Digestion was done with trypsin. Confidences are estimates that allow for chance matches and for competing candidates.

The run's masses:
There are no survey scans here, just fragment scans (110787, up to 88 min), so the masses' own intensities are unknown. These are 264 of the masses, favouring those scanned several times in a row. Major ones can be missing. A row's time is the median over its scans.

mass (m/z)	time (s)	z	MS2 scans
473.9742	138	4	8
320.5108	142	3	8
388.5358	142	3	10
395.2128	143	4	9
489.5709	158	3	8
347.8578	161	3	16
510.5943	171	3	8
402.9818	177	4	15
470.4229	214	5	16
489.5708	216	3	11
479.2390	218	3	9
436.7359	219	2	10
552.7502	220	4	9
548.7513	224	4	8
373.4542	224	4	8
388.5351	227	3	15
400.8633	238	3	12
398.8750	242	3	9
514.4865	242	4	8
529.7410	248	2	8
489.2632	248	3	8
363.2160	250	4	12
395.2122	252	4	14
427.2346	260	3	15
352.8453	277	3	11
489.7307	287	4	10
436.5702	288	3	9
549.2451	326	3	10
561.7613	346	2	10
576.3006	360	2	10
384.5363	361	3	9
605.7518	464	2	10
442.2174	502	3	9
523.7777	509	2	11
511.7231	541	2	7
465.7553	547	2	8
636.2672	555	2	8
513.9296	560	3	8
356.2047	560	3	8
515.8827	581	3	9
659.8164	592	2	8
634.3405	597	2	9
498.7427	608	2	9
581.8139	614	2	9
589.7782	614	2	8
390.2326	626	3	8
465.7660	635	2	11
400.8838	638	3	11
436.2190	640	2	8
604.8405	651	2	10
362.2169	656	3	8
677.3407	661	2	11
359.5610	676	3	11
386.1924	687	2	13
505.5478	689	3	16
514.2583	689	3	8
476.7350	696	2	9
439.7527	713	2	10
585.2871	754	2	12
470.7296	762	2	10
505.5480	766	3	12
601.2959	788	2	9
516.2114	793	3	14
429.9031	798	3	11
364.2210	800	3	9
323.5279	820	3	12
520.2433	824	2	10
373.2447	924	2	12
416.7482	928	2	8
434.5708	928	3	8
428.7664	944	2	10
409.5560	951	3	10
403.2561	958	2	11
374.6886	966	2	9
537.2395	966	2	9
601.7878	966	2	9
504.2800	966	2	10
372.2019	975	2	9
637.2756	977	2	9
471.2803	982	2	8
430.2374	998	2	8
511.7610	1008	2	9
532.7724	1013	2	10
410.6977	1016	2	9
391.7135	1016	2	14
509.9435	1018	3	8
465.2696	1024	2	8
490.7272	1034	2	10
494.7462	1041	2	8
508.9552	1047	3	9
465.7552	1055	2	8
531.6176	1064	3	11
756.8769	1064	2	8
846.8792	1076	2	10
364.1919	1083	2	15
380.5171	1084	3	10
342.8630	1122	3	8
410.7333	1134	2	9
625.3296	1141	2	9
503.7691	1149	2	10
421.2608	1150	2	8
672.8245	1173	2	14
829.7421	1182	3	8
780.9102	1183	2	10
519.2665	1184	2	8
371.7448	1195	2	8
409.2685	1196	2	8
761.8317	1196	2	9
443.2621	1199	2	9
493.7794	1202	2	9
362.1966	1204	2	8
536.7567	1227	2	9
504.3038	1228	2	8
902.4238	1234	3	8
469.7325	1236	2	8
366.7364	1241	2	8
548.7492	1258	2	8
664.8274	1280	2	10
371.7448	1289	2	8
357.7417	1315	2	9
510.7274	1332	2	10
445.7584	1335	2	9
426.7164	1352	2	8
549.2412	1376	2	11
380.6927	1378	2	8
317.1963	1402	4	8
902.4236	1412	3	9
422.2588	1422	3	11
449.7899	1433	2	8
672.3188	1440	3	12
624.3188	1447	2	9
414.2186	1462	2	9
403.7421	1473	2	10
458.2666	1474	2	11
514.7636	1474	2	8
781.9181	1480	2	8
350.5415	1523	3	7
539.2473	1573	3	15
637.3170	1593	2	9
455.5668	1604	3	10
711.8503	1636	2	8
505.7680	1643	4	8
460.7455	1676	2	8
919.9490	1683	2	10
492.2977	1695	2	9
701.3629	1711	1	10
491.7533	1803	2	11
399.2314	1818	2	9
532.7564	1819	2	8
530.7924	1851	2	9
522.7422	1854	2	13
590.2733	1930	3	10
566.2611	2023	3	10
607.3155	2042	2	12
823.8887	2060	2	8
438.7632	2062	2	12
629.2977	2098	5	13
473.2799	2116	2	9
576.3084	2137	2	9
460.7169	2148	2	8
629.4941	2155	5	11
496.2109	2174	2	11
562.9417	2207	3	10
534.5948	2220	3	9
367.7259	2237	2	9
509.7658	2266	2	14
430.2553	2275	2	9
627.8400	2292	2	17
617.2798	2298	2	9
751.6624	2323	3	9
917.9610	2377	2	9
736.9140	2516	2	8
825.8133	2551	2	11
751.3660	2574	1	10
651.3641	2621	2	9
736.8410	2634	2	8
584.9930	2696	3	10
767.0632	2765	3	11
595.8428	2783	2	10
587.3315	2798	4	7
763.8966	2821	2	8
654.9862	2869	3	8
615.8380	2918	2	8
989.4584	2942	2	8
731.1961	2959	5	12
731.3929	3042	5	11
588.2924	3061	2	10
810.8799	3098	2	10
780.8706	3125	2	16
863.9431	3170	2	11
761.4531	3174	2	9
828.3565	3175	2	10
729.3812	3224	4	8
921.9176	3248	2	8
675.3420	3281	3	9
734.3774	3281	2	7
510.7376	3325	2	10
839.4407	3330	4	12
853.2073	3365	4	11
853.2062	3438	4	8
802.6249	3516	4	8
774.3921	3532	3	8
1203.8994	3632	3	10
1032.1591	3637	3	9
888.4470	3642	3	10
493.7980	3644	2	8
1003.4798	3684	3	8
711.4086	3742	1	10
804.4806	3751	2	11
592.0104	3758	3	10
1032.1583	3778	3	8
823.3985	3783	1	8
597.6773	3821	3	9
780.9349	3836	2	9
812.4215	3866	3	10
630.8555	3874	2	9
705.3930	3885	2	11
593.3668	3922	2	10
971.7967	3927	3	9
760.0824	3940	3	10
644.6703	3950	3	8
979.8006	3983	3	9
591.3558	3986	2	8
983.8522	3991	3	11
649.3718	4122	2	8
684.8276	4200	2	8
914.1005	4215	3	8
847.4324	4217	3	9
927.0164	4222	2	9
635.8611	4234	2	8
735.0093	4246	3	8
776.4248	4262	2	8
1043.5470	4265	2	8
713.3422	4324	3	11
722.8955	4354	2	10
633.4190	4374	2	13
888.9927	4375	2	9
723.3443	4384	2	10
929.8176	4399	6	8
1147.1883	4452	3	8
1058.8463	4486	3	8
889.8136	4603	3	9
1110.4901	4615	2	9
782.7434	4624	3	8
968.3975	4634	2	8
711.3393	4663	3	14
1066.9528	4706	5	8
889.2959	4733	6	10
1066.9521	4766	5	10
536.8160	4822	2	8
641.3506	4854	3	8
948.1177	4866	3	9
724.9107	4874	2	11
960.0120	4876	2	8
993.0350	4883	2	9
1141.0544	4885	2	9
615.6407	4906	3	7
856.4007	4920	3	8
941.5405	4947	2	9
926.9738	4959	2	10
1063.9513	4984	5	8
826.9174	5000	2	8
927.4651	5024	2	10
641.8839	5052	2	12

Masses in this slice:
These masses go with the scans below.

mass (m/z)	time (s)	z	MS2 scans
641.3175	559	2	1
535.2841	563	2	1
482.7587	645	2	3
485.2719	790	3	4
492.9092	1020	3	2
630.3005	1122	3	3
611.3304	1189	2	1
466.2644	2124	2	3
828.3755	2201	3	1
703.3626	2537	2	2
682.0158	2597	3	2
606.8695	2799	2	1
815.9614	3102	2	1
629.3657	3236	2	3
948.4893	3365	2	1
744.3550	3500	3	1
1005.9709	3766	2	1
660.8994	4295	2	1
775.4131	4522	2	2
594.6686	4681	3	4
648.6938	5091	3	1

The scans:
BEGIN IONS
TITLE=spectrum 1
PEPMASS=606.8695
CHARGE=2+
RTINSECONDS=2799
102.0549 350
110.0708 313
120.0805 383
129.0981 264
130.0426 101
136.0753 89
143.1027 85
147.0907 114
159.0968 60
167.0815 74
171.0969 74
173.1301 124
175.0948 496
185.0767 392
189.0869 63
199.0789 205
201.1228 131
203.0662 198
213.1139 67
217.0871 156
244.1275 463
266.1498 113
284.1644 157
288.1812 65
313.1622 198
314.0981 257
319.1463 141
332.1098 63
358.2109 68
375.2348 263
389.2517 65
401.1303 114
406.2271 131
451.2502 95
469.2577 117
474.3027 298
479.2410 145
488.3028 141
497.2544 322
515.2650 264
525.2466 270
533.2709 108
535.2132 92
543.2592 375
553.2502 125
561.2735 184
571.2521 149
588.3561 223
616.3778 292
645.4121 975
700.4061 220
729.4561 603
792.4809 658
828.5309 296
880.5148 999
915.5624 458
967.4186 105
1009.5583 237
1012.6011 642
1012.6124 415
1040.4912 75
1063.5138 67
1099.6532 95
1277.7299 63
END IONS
Match: ISPSVLQVITR
Reliability: 99%
Fragment annotation:
ion	m/z
y3	389.2517
y5	616.3778
y6	729.4561
y7	828.5309
y8	915.5624
y9	1012.6124
y10	1099.6532
b2	201.1228
a2	173.1301

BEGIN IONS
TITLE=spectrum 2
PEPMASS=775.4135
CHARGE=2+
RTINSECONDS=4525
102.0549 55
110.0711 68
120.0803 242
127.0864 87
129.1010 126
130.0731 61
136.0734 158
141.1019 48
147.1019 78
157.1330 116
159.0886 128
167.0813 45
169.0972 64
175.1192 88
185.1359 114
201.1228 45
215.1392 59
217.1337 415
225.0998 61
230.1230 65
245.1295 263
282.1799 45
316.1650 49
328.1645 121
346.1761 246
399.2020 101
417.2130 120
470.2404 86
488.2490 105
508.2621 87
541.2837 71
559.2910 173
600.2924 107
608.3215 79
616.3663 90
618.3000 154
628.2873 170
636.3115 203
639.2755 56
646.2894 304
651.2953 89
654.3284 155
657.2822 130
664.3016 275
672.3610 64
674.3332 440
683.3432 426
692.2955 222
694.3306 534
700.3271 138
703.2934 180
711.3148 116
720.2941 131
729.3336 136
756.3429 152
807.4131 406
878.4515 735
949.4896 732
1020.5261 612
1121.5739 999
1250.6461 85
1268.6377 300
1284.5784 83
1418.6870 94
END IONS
Match: IAPFTAAAIGEWFR
Reliability: 99%
Fragment annotation:
ion	m/z
y1	175.1192
y3	508.2621
y5	694.3306
y6	807.4131
y7	878.4515
y8	949.4896
y9	1020.5261
y10	1121.5739
y11	1268.6377
y12^2	683.3432
b3	282.1799
b7	672.3610
y11-H2O	1250.6461
a2	157.1330
internal AP-CO	141.1019
internal AP	169.0972
internal PF-CO	217.1337
internal PF	245.1295
internal APF	316.1650
internal PFT-H2O	328.1645
internal PFT	346.1761
internal APFT	417.2130
internal PFTAA	488.2490
internal PFTAAA	559.2910
immonium E	102.0549
immonium F	120.0803

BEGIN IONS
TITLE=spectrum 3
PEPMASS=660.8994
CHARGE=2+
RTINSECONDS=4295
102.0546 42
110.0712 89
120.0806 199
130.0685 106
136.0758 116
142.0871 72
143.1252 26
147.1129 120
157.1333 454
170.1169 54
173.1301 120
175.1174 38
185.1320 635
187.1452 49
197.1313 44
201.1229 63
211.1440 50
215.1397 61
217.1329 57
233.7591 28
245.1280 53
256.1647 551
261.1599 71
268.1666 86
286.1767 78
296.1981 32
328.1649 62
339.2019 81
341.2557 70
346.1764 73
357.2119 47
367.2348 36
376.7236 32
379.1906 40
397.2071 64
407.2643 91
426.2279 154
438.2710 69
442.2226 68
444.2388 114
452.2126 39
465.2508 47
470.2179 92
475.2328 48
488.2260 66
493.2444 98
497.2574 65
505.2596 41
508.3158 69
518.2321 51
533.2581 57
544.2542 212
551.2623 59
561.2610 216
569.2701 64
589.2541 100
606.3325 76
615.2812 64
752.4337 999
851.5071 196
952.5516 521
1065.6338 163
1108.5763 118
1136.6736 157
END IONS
Match: LAAITVPFTFLK
Reliability: 99%
Fragment annotation:
ion	m/z
y1	147.1129
y3	407.2643
y4	508.3158
y6	752.4337
y6^2	376.7236
y7	851.5071
y8	952.5516
y9	1065.6338
y10	1136.6736
b2	185.1320
b3	256.1647
a2	157.1333
internal TV-CO	173.1301
internal IT-CO	187.1452
internal TV	201.1229
internal IT	215.1397
internal PF-CO	217.1329
internal PF	245.1280
internal FL	261.1599
internal AIT-H2O	268.1666
internal AIT	286.1767
internal PFT-H2O	328.1649
internal PFT	346.1764
internal AAIT	357.2119
internal PFTF	493.2444
internal PFTFL	606.3325
immonium F	120.0806

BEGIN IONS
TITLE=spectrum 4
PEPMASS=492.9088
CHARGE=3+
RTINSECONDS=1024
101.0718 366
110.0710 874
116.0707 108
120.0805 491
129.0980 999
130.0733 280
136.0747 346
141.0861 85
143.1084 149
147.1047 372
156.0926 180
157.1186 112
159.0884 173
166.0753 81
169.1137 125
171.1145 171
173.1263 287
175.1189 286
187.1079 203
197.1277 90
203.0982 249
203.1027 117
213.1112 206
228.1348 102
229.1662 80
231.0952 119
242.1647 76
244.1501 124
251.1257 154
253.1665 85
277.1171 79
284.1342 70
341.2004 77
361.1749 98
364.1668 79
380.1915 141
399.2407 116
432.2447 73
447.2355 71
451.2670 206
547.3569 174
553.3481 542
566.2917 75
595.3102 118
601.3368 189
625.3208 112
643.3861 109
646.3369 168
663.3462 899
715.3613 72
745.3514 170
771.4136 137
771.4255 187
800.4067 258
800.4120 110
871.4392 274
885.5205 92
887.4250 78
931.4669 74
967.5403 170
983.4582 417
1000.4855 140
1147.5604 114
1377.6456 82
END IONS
Match: VTEFEAHPDYIR
Reliability: 99%
Fragment annotation:
ion	m/z
y1	175.1189
y3	451.2670
y4	566.2917
y5	663.3462
y6	800.4067
y7	871.4392
y8	1000.4855
y9	1147.5604
y11	1377.6456
y8-NH3	983.4582
a2	173.1263
immonium H	110.0710
immonium F	120.0805
immonium Y	136.0747

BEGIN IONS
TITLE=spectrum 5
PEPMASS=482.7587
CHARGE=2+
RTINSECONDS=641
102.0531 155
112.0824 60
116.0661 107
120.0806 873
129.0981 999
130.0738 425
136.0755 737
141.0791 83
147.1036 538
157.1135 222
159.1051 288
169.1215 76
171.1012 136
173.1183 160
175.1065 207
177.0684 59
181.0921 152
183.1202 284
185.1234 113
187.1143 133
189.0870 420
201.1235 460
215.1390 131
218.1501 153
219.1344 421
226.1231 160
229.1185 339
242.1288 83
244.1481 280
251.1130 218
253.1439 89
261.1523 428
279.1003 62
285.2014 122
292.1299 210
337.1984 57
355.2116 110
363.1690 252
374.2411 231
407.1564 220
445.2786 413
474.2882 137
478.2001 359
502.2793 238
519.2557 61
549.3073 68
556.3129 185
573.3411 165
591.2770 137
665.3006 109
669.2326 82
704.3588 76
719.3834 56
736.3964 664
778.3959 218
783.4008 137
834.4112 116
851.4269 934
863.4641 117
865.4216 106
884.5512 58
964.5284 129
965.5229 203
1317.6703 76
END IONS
Match: IDYQALNK
Reliability: 99%
Fragment annotation:
ion	m/z
y2	261.1523
y3	374.2411
y4	445.2786
y5	573.3411
y6	736.3964
y7	851.4269
b2	229.1185
b5	591.2770
b6	704.3588
y5-NH3	556.3129
y6-NH3	719.3834
y7-NH3	834.4112
a2	201.1235
internal YQA	363.1690
internal DYQ	407.1564
immonium Y	136.0755

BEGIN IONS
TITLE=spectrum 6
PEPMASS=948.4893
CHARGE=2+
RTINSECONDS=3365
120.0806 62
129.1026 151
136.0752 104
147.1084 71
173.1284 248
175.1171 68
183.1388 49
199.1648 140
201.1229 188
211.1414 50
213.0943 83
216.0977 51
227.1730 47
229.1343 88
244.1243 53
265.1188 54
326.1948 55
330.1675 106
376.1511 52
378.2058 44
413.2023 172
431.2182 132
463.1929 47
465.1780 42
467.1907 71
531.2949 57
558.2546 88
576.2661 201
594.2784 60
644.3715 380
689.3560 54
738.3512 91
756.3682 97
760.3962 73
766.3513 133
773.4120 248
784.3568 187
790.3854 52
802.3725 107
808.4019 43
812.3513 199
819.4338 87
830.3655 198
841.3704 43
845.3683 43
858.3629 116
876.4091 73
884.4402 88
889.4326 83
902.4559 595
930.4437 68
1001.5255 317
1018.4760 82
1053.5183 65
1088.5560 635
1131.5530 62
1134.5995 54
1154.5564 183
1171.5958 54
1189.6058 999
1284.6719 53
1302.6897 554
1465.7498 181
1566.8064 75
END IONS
Match: SIETYLTSVEEPLSATR
Reliability: 90%
Fragment annotation:
ion	m/z
y1	175.1171
y6	644.3715
y7	773.4120
y8	902.4559
y9	1001.5255
y10	1088.5560
y11	1189.6058
y12	1302.6897
y13	1465.7498
y14	1566.8064
b2	201.1229
b3	330.1675
b4	431.2182
b5	594.2784
b7	808.4019
y8-H2O	884.4402
y11-H2O	1171.5958
y12-H2O	1284.6719
b4-H2O	413.2023
b5-H2O	576.2661
b6-H2O	689.3560
a2	173.1284
internal TY	265.1188
immonium Y	136.0752

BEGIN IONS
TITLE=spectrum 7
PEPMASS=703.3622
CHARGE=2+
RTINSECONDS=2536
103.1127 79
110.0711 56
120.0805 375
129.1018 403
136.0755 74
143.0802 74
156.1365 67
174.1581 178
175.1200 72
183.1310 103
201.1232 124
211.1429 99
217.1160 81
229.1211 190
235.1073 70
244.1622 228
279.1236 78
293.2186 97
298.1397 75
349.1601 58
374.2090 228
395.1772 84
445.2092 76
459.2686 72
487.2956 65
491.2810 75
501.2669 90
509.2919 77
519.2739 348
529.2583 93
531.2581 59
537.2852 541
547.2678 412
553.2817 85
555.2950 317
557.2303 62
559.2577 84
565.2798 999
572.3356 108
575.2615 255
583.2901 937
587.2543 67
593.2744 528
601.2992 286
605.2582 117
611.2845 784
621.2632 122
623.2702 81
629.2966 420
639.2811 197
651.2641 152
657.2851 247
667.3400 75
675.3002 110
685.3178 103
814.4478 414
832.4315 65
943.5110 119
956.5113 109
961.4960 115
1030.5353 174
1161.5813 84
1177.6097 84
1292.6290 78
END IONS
Match: IDFSEEITQVPK
Reliability: 90%
Fragment annotation:
ion	m/z
y2	244.1622
y5	572.3356
y7	814.4478
y8	943.5110
y9	1030.5353
y10	1177.6097
y11	1292.6290
b2	229.1211
y1-H2O	129.1018
b4-H2O	445.2092
a2	201.1232
immonium F	120.0805

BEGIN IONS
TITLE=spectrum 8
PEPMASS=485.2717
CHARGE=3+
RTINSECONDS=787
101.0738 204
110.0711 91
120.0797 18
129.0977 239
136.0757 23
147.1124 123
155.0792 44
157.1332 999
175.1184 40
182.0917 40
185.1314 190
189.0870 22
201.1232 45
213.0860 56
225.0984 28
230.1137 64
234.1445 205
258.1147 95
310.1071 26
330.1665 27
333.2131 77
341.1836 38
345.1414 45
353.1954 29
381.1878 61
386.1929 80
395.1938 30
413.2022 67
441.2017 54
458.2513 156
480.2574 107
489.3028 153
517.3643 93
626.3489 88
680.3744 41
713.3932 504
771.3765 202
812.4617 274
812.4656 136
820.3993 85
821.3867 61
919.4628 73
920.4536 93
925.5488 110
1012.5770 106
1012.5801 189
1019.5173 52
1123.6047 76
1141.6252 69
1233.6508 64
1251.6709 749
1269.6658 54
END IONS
Match: AIQESLVSHGVVSK
Reliability: 99%
Fragment annotation:
ion	m/z
y1	147.1124
y2	234.1445
y3	333.2131
y5	489.3028
y7	713.3932
y8	812.4617
y9	925.5488
y10	1012.5770
y11	1141.6252
y11-H2O	1123.6047
y12-H2O	1251.6709
a2	157.1332
internal SL	201.1232
internal SH	225.0984
internal ESL	330.1665
internal QES	345.1414
internal VSHG	381.1878
immonium H	110.0711

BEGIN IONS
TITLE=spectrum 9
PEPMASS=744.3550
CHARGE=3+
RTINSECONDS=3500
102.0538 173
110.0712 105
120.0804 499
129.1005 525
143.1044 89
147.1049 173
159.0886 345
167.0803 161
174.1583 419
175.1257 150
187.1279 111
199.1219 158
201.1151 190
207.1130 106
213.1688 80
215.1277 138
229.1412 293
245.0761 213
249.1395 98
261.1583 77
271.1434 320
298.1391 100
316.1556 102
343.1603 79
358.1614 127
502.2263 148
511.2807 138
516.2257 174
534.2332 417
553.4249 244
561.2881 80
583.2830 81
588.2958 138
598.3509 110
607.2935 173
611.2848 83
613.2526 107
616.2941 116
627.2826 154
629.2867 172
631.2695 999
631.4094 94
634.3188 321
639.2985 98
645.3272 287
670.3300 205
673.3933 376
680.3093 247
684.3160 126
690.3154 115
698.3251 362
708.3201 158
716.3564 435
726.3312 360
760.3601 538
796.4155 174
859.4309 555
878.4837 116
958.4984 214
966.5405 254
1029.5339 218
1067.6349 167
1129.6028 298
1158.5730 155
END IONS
Match: DSLWQSENLEAVVDQDVQR
Reliability: 90%
Fragment annotation:
ion	m/z
y5	645.3272
y6	760.3601
y7	859.4309
y8	958.4984
y9	1029.5339
y10	1158.5730
b3	316.1556
b4	502.2263
b3-H2O	298.1391
b5-NH3	613.2526
immonium E	102.0538

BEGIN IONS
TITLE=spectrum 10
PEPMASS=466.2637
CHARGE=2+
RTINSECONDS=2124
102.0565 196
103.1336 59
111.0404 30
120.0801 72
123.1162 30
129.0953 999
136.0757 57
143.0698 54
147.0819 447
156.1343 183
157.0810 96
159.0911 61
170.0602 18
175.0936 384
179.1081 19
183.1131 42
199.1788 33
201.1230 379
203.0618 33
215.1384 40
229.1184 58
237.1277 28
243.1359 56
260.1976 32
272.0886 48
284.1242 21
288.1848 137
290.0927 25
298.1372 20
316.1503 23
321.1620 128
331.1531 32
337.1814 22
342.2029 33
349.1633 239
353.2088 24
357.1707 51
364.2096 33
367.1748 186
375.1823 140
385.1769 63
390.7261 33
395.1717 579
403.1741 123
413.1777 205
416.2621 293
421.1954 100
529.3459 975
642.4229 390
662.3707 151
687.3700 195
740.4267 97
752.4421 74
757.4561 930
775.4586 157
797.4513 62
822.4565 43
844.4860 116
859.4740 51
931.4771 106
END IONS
Match: SSN(+0.98)LLQLR
Reliability: 99%
Fragment annotation:
ion	m/z
y3	416.2621
y4	529.3459
y5	642.4229
y6	757.4561
y7	844.4860
b3	290.0927
y6-NH3	740.4267
b3-H2O	272.0886
b4-H2O	385.1769
internal SN(+0.98)L-H2O	298.1372
internal SN(+0.98)L	316.1503
internal N(+0.98)LL	342.2029

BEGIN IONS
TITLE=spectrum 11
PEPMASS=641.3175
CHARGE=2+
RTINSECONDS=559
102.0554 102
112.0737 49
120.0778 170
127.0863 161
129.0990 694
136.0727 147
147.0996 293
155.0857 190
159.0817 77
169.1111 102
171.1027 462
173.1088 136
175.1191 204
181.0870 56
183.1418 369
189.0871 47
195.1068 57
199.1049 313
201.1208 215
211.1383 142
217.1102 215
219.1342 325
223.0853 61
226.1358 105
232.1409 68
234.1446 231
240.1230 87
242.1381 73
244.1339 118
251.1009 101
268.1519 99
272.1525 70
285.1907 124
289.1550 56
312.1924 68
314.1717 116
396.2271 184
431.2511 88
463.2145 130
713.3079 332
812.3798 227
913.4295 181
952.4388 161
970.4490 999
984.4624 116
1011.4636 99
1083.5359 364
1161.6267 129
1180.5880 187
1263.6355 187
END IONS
Match: TPIGTVSYNDSK
Reliability: 99%
Fragment annotation:
ion	m/z
y2	234.1446
y4	463.2145
y6	713.3079
y7	812.3798
y8	913.4295
y9	970.4490
y10	1083.5359
y11	1180.5880
b2	199.1049
b3	312.1924
y9-H2O	952.4388

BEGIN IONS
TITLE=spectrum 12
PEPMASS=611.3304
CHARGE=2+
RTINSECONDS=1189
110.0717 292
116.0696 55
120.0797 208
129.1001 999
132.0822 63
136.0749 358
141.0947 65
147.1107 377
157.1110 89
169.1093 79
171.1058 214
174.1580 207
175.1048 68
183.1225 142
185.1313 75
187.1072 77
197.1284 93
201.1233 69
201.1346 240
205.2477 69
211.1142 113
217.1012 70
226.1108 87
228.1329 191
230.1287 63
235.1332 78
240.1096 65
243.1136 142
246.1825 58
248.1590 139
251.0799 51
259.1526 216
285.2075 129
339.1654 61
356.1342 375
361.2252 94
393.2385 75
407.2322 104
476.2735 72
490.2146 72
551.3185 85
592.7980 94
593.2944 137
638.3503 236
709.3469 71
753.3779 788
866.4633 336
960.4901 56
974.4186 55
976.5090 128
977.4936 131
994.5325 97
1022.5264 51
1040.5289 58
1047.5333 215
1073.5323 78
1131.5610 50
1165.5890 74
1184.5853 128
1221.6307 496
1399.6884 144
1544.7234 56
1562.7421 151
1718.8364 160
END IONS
Match: LNQIN(+0.98)SGTFVK
Reliability: 99%
Fragment annotation:
ion	m/z
y1	147.1107
y2	246.1825
y5	551.3185
y6	638.3503
y7	753.3779
y8	866.4633
y9	994.5325
b2	228.1329
y9-H2O	976.5090
y9-NH3	977.4936
b3-NH3	339.1654
immonium F	120.0797

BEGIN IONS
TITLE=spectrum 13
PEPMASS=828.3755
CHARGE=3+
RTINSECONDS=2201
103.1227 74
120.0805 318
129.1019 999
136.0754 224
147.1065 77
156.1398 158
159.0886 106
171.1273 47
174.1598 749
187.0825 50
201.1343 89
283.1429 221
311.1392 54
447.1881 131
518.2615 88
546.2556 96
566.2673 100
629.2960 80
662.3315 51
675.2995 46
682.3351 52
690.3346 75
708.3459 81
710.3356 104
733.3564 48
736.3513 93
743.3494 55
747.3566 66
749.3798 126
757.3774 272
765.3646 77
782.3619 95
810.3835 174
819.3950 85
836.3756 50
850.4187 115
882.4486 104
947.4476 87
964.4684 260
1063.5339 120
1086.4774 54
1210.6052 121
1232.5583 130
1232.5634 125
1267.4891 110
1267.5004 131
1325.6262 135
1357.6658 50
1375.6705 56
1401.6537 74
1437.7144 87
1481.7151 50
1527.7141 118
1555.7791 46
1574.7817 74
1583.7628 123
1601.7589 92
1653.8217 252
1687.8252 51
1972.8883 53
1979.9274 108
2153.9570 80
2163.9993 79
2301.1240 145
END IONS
Match: FYQAEM(+15.99)EELDFVNTTEESRK picked at isotope +1
Reliability: 90%
Fragment annotation:
ion	m/z
y6	749.3798
y7	850.4187
y8	964.4684
y9	1063.5339
y10	1210.6052
y11	1325.6262
y16	1972.8883
y18^2	1086.4774
b2	311.1392
y1-H2O	129.1019
y8-NH3	947.4476
y17-CH4SO	1979.9274
y18-H2O	2153.9570
a2	283.1429
immonium F	120.0805
immonium Y	136.0754

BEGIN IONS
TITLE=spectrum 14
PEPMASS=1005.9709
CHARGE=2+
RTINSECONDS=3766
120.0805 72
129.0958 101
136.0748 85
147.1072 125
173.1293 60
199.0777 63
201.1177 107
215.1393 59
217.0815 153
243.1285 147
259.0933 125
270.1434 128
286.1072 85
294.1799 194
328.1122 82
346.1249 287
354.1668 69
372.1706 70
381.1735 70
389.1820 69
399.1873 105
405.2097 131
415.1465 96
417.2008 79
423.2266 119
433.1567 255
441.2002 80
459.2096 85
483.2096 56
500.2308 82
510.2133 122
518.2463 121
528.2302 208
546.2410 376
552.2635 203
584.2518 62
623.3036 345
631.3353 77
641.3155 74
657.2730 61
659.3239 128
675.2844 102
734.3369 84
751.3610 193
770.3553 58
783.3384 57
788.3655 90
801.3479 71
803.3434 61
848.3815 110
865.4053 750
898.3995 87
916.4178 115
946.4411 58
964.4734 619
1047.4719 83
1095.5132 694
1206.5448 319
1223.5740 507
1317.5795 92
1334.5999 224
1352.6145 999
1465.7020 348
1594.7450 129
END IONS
Match: LSSEEIEQMVNQAEEFK
Reliability: 99%
Fragment annotation:
ion	m/z
y2	294.1799
y3	423.2266
y4	552.2635
y5	623.3036
y6	751.3610
y7	865.4053
y8	964.4734
y9	1095.5132
y10	1223.5740
y11	1352.6145
y12	1465.7020
y13	1594.7450
b4	417.2008
b5	546.2410
b6	659.3239
b7	788.3655
b8	916.4178
b9	1047.4719
y3-H2O	405.2097
y6-NH3	734.3369
y7-NH3	848.3815
y10-NH3	1206.5448
y11-H2O	1334.5999
b3-H2O	270.1434
b4-H2O	399.1873
b5-H2O	528.2302
b6-H2O	641.3155
b7-H2O	770.3553
a2	173.1293
a5	518.2463
internal SE	217.0815
internal EE	259.0933
internal SEE-H2O	328.1122
internal SEE	346.1249
internal SSEE	433.1567
internal SEEI	459.2096
immonium F	120.0805

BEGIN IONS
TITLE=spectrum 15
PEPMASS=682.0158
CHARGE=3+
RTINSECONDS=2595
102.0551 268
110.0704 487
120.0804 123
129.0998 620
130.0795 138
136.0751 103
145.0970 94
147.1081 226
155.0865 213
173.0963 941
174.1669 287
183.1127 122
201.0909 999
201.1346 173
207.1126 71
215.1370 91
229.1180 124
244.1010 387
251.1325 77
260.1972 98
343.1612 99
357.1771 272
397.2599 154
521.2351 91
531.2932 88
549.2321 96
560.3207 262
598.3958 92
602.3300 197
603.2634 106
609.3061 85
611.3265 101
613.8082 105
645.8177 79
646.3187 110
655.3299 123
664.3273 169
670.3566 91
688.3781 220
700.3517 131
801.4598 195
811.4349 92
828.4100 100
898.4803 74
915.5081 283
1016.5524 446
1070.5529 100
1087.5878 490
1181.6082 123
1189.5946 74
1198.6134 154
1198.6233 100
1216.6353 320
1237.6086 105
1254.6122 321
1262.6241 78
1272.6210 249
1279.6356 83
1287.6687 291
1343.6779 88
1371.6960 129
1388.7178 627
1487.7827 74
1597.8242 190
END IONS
Match: AELDQVTAEATNLQYHLK
Reliability: 99%
Fragment annotation:
ion	m/z
y2	260.1972
y3	397.2599
y4	560.3207
y5	688.3781
y6	801.4598
y7	915.5081
y8	1016.5524
y9	1087.5878
y10	1216.6353
y11	1287.6687
y12	1388.7178
y13	1487.7827
b2	201.0909
b8	828.4100
y7-NH3	898.4803
y9-NH3	1070.5529
y10-H2O	1198.6233
y12-NH3	1371.6960
y14-H2O	1597.8242
internal LD	229.1180
internal DQV	343.1612
internal LDQ	357.1771
immonium E	102.0551
immonium H	110.0704
immonium Y	136.0751

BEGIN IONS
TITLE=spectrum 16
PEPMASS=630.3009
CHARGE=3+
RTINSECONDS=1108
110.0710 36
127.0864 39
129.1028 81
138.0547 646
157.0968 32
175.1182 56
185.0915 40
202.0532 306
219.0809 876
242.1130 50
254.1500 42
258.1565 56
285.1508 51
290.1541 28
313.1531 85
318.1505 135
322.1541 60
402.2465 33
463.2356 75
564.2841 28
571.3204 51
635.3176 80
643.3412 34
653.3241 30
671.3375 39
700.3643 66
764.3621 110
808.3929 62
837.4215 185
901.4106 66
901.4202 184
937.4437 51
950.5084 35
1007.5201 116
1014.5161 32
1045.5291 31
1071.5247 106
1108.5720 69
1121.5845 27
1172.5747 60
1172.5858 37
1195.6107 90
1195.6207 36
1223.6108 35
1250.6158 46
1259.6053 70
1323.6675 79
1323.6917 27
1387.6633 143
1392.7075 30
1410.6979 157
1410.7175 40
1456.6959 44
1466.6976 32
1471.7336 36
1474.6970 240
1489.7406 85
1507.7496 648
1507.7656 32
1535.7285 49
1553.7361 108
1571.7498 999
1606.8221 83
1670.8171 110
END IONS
Match: AM(+15.99)VPSGASTGIHEALEM(+15.99)R
Reliability: 99%
Fragment annotation:
ion	m/z
y1	175.1182
y2	322.1541
y4	564.2841
y5	635.3176
y6	764.3621
y7	901.4202
y9	1071.5247
y10	1172.5747
y11	1259.6053
y13	1387.6633
y14	1474.6970
y15	1571.7498
y16	1670.8171
b2	219.0809
b3	318.1505
y2-CH4SO	258.1565
y5-CH4SO	571.3204
y6-CH4SO	700.3643
y7-CH4SO	837.4215
y8-CH4SO	950.5084
y10-CH4SO	1108.5720
y11-CH4SO	1195.6107
y13-CH4SO	1323.6675
y14-CH4SO	1410.6979
y14-H2O	1456.6959
y15-CH4SO	1507.7496
y15-H2O	1553.7361
y16-CH4SO	1606.8221
b3-CH4SO	254.1500
b8-CH4SO	653.3241
a3	290.1541
internal PS-CO	157.0968
internal PS	185.0915
internal PSG	242.1130
internal PSGA	313.1531
immonium H	110.0710

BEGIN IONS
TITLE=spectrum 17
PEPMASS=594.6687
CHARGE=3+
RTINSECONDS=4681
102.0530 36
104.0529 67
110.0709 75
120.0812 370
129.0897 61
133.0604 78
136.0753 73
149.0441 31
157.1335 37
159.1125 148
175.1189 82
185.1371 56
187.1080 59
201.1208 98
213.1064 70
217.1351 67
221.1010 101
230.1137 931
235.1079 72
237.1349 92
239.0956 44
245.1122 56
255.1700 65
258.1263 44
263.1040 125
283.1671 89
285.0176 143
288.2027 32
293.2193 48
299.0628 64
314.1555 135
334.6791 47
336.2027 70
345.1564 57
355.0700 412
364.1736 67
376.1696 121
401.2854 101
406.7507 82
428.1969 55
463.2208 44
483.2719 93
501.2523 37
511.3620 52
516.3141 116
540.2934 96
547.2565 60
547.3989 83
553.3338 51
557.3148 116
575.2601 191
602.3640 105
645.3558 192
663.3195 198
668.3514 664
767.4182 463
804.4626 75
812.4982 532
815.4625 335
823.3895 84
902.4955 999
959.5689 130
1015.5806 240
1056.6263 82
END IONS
Match: HVVFGQVISGLEDLIR
Reliability: 99%
Fragment annotation:
ion	m/z
y1	175.1189
y2	288.2027
y3	401.2854
y4	516.3141
y5	645.3558
y7	815.4625
y8	902.4955
y9	1015.5806
b2	237.1349
b3	336.2027
b4	483.2719
b5	540.2934
b6	668.3514
b6^2	334.6791
b7	767.4182
immonium H	110.0709
immonium F	120.0812

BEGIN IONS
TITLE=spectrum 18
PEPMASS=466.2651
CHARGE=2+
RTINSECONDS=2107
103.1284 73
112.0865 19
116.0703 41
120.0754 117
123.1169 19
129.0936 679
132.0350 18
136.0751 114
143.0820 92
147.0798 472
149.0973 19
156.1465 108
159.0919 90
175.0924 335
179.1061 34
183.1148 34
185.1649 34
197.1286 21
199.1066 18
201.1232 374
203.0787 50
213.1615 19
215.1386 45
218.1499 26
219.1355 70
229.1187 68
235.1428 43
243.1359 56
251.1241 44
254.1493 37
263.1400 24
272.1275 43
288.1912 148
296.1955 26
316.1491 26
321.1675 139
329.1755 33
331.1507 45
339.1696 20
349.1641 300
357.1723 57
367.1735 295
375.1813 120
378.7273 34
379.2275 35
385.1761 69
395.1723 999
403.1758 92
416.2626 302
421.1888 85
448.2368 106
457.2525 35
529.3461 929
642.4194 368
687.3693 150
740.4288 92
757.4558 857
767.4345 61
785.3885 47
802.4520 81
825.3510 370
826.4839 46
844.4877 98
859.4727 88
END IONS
Same precursor as scan 10 and at about the same time. Recurring here: scan 10's y3, y4, y5, y6 and y7.
Match: SSN(+0.98)LLQLR
Reliability: 98%
Fragment annotation:
ion	m/z
y3	416.2626
y4	529.3461
y5	642.4194
y6	757.4558
y6^2	379.2275
y7	844.4877
b4	403.1758
y6-NH3	740.4288
y7-H2O	826.4839
b4-H2O	385.1761
prec-H2O^2	457.2525
internal SN(+0.98)L	316.1491
immonium R-NH3	112.0865

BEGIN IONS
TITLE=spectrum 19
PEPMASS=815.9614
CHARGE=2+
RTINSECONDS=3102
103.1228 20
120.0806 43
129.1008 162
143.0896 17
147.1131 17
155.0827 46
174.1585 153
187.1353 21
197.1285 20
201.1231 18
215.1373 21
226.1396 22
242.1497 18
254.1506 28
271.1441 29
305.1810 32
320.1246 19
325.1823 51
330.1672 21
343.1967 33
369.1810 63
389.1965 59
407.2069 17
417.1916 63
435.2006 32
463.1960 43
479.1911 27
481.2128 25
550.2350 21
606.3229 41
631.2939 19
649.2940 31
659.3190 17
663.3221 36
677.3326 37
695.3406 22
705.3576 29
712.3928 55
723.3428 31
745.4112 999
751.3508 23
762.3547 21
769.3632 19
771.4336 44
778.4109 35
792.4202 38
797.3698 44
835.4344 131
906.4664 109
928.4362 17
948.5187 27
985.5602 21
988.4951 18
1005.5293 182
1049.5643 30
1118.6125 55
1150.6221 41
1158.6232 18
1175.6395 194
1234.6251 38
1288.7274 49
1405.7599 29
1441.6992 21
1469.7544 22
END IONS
Match: GALTLGIVNSVGSSISR
Reliability: 99%
Fragment annotation:
ion	m/z
y6	606.3229
y8	792.4202
y9	906.4664
y10	1005.5293
y11	1118.6125
y12	1175.6395
y13	1288.7274
b3	242.1497
b4	343.1967
y10-NH3	988.4951
y12-NH3	1158.6232
b4-H2O	325.1823

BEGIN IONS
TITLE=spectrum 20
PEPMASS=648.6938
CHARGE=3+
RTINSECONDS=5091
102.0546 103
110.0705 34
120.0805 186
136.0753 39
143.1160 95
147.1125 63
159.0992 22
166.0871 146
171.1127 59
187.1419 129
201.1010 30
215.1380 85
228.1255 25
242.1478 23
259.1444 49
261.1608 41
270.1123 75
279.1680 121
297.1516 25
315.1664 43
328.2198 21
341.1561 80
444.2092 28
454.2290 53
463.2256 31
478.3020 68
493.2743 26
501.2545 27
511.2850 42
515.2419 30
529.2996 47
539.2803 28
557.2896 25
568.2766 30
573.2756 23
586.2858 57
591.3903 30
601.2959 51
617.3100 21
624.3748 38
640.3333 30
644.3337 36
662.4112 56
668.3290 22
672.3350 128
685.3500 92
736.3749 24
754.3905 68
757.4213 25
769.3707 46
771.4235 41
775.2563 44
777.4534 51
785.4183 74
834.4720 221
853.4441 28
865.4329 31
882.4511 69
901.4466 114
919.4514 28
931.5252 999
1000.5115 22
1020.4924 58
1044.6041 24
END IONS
Match: TLLNSIEELPGDALFAIK
Reliability: 99%
Fragment annotation:
ion	m/z
y1	147.1125
y4	478.3020
y5	591.3903
y6	662.4112
y7	777.4534
y8	834.4720
y9	931.5252
y10	1044.6041
b2	215.1380
b3	328.2198
b5	529.2996
b7	771.4235
b5-H2O	511.2850
b6-H2O	624.3748
b7-NH3	754.3905
b8-H2O	882.4511
a2	187.1419
internal LF	261.1608
internal LNS	315.1664
internal NSIE	444.2092
internal PGDAL	454.2290
internal PGDALF	601.2959
immonium E	102.0546
immonium F	120.0805

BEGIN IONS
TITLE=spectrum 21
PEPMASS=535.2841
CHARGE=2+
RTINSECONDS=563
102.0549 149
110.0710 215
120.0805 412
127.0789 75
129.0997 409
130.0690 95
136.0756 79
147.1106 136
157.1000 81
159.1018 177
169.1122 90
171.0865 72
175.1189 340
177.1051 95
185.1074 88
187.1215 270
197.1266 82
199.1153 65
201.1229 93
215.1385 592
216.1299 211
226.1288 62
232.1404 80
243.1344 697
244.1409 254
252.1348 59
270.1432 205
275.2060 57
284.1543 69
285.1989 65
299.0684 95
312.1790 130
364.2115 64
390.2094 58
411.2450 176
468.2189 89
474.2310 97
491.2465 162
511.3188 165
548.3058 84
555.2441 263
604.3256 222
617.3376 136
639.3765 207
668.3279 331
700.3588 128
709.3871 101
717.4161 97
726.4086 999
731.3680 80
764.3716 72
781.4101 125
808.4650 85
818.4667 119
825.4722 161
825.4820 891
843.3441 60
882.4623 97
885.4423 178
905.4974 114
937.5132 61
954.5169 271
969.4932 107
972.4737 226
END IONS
Match: VSTLLSSSM(+15.99)K picked at isotope +1
Reliability: 90%
Fragment annotation:
ion	m/z
y1	147.1106
y4	468.2189
y5	555.2441
y6	668.3279
y7	781.4101
y8	882.4623
y9	969.4932
y5-CH4SO	491.2465
y6-CH4SO	604.3256
y7-CH4SO	717.4161
y8-CH4SO	818.4667
y9-CH4SO	905.4974
b3-H2O	270.1432

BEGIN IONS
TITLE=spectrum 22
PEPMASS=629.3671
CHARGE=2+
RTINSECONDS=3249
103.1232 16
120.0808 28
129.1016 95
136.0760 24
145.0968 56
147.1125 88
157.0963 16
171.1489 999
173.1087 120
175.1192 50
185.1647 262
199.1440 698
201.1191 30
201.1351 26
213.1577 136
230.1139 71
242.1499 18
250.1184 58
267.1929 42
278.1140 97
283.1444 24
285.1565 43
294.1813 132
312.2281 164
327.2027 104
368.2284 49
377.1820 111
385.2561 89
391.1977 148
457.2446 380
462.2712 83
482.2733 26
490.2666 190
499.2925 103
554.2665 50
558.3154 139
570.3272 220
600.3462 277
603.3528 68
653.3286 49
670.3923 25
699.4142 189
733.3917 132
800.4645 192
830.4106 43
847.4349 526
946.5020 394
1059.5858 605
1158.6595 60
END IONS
Match: VVLVNYIYFK
Reliability: 99%
Fragment annotation:
ion	m/z
y1	147.1125
y2	294.1813
y3	457.2446
y4	570.3272
y5	733.3917
y6	847.4349
y7	946.5020
y8	1059.5858
y9	1158.6595
b2	199.1440
b3	312.2281
y1-H2O	129.1016
y6-NH3	830.4106
b6-H2O	670.3923
a2	171.1489
internal VL-CO	185.1647
internal VL	213.1577
internal NY-CO	250.1184
internal NY	278.1140
internal LVN	327.2027
internal VNY	377.1820
internal NYI	391.1977
internal LVNY	490.2666
immonium F	120.0808
immonium Y	136.0760
Another precursor seems to contribute: TAGVQIVADDLTVTNPLR [z=3] - y1 175.1192, b3 230.1139, y3 385.2561, y5 600.3462, y6 699.4142, y7 800.4645

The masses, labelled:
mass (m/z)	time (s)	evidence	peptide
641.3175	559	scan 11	TPIGTVSYNDSK
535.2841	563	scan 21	VSTLLSSSM(+15.99)K picked at isotope +1
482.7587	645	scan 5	IDYQALNK
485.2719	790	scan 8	AIQESLVSHGVVSK
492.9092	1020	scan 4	VTEFEAHPDYIR
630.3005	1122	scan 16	AM(+15.99)VPSGASTGIHEALEM(+15.99)R
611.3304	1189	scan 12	LNQIN(+0.98)SGTFVK
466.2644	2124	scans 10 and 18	SSN(+0.98)LLQLR
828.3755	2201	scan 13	FYQAEM(+15.99)EELDFVNTTEESRK picked at isotope +1
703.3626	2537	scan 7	IDFSEEITQVPK
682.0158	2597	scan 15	AELDQVTAEATNLQYHLK
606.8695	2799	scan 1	ISPSVLQVITR
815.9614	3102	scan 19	GALTLGIVNSVGSSISR
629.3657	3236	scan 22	VVLVNYIYFK
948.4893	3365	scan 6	SIETYLTSVEEPLSATR
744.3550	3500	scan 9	DSLWQSENLEAVVDQDVQR
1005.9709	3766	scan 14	LSSEEIEQMVNQAEEFK
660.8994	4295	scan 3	LAAITVPFTFLK
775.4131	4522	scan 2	IAPFTAAAIGEWFR
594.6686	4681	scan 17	HVVFGQVISGLEDLIR
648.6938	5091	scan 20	TLLNSIEELPGDALFAIK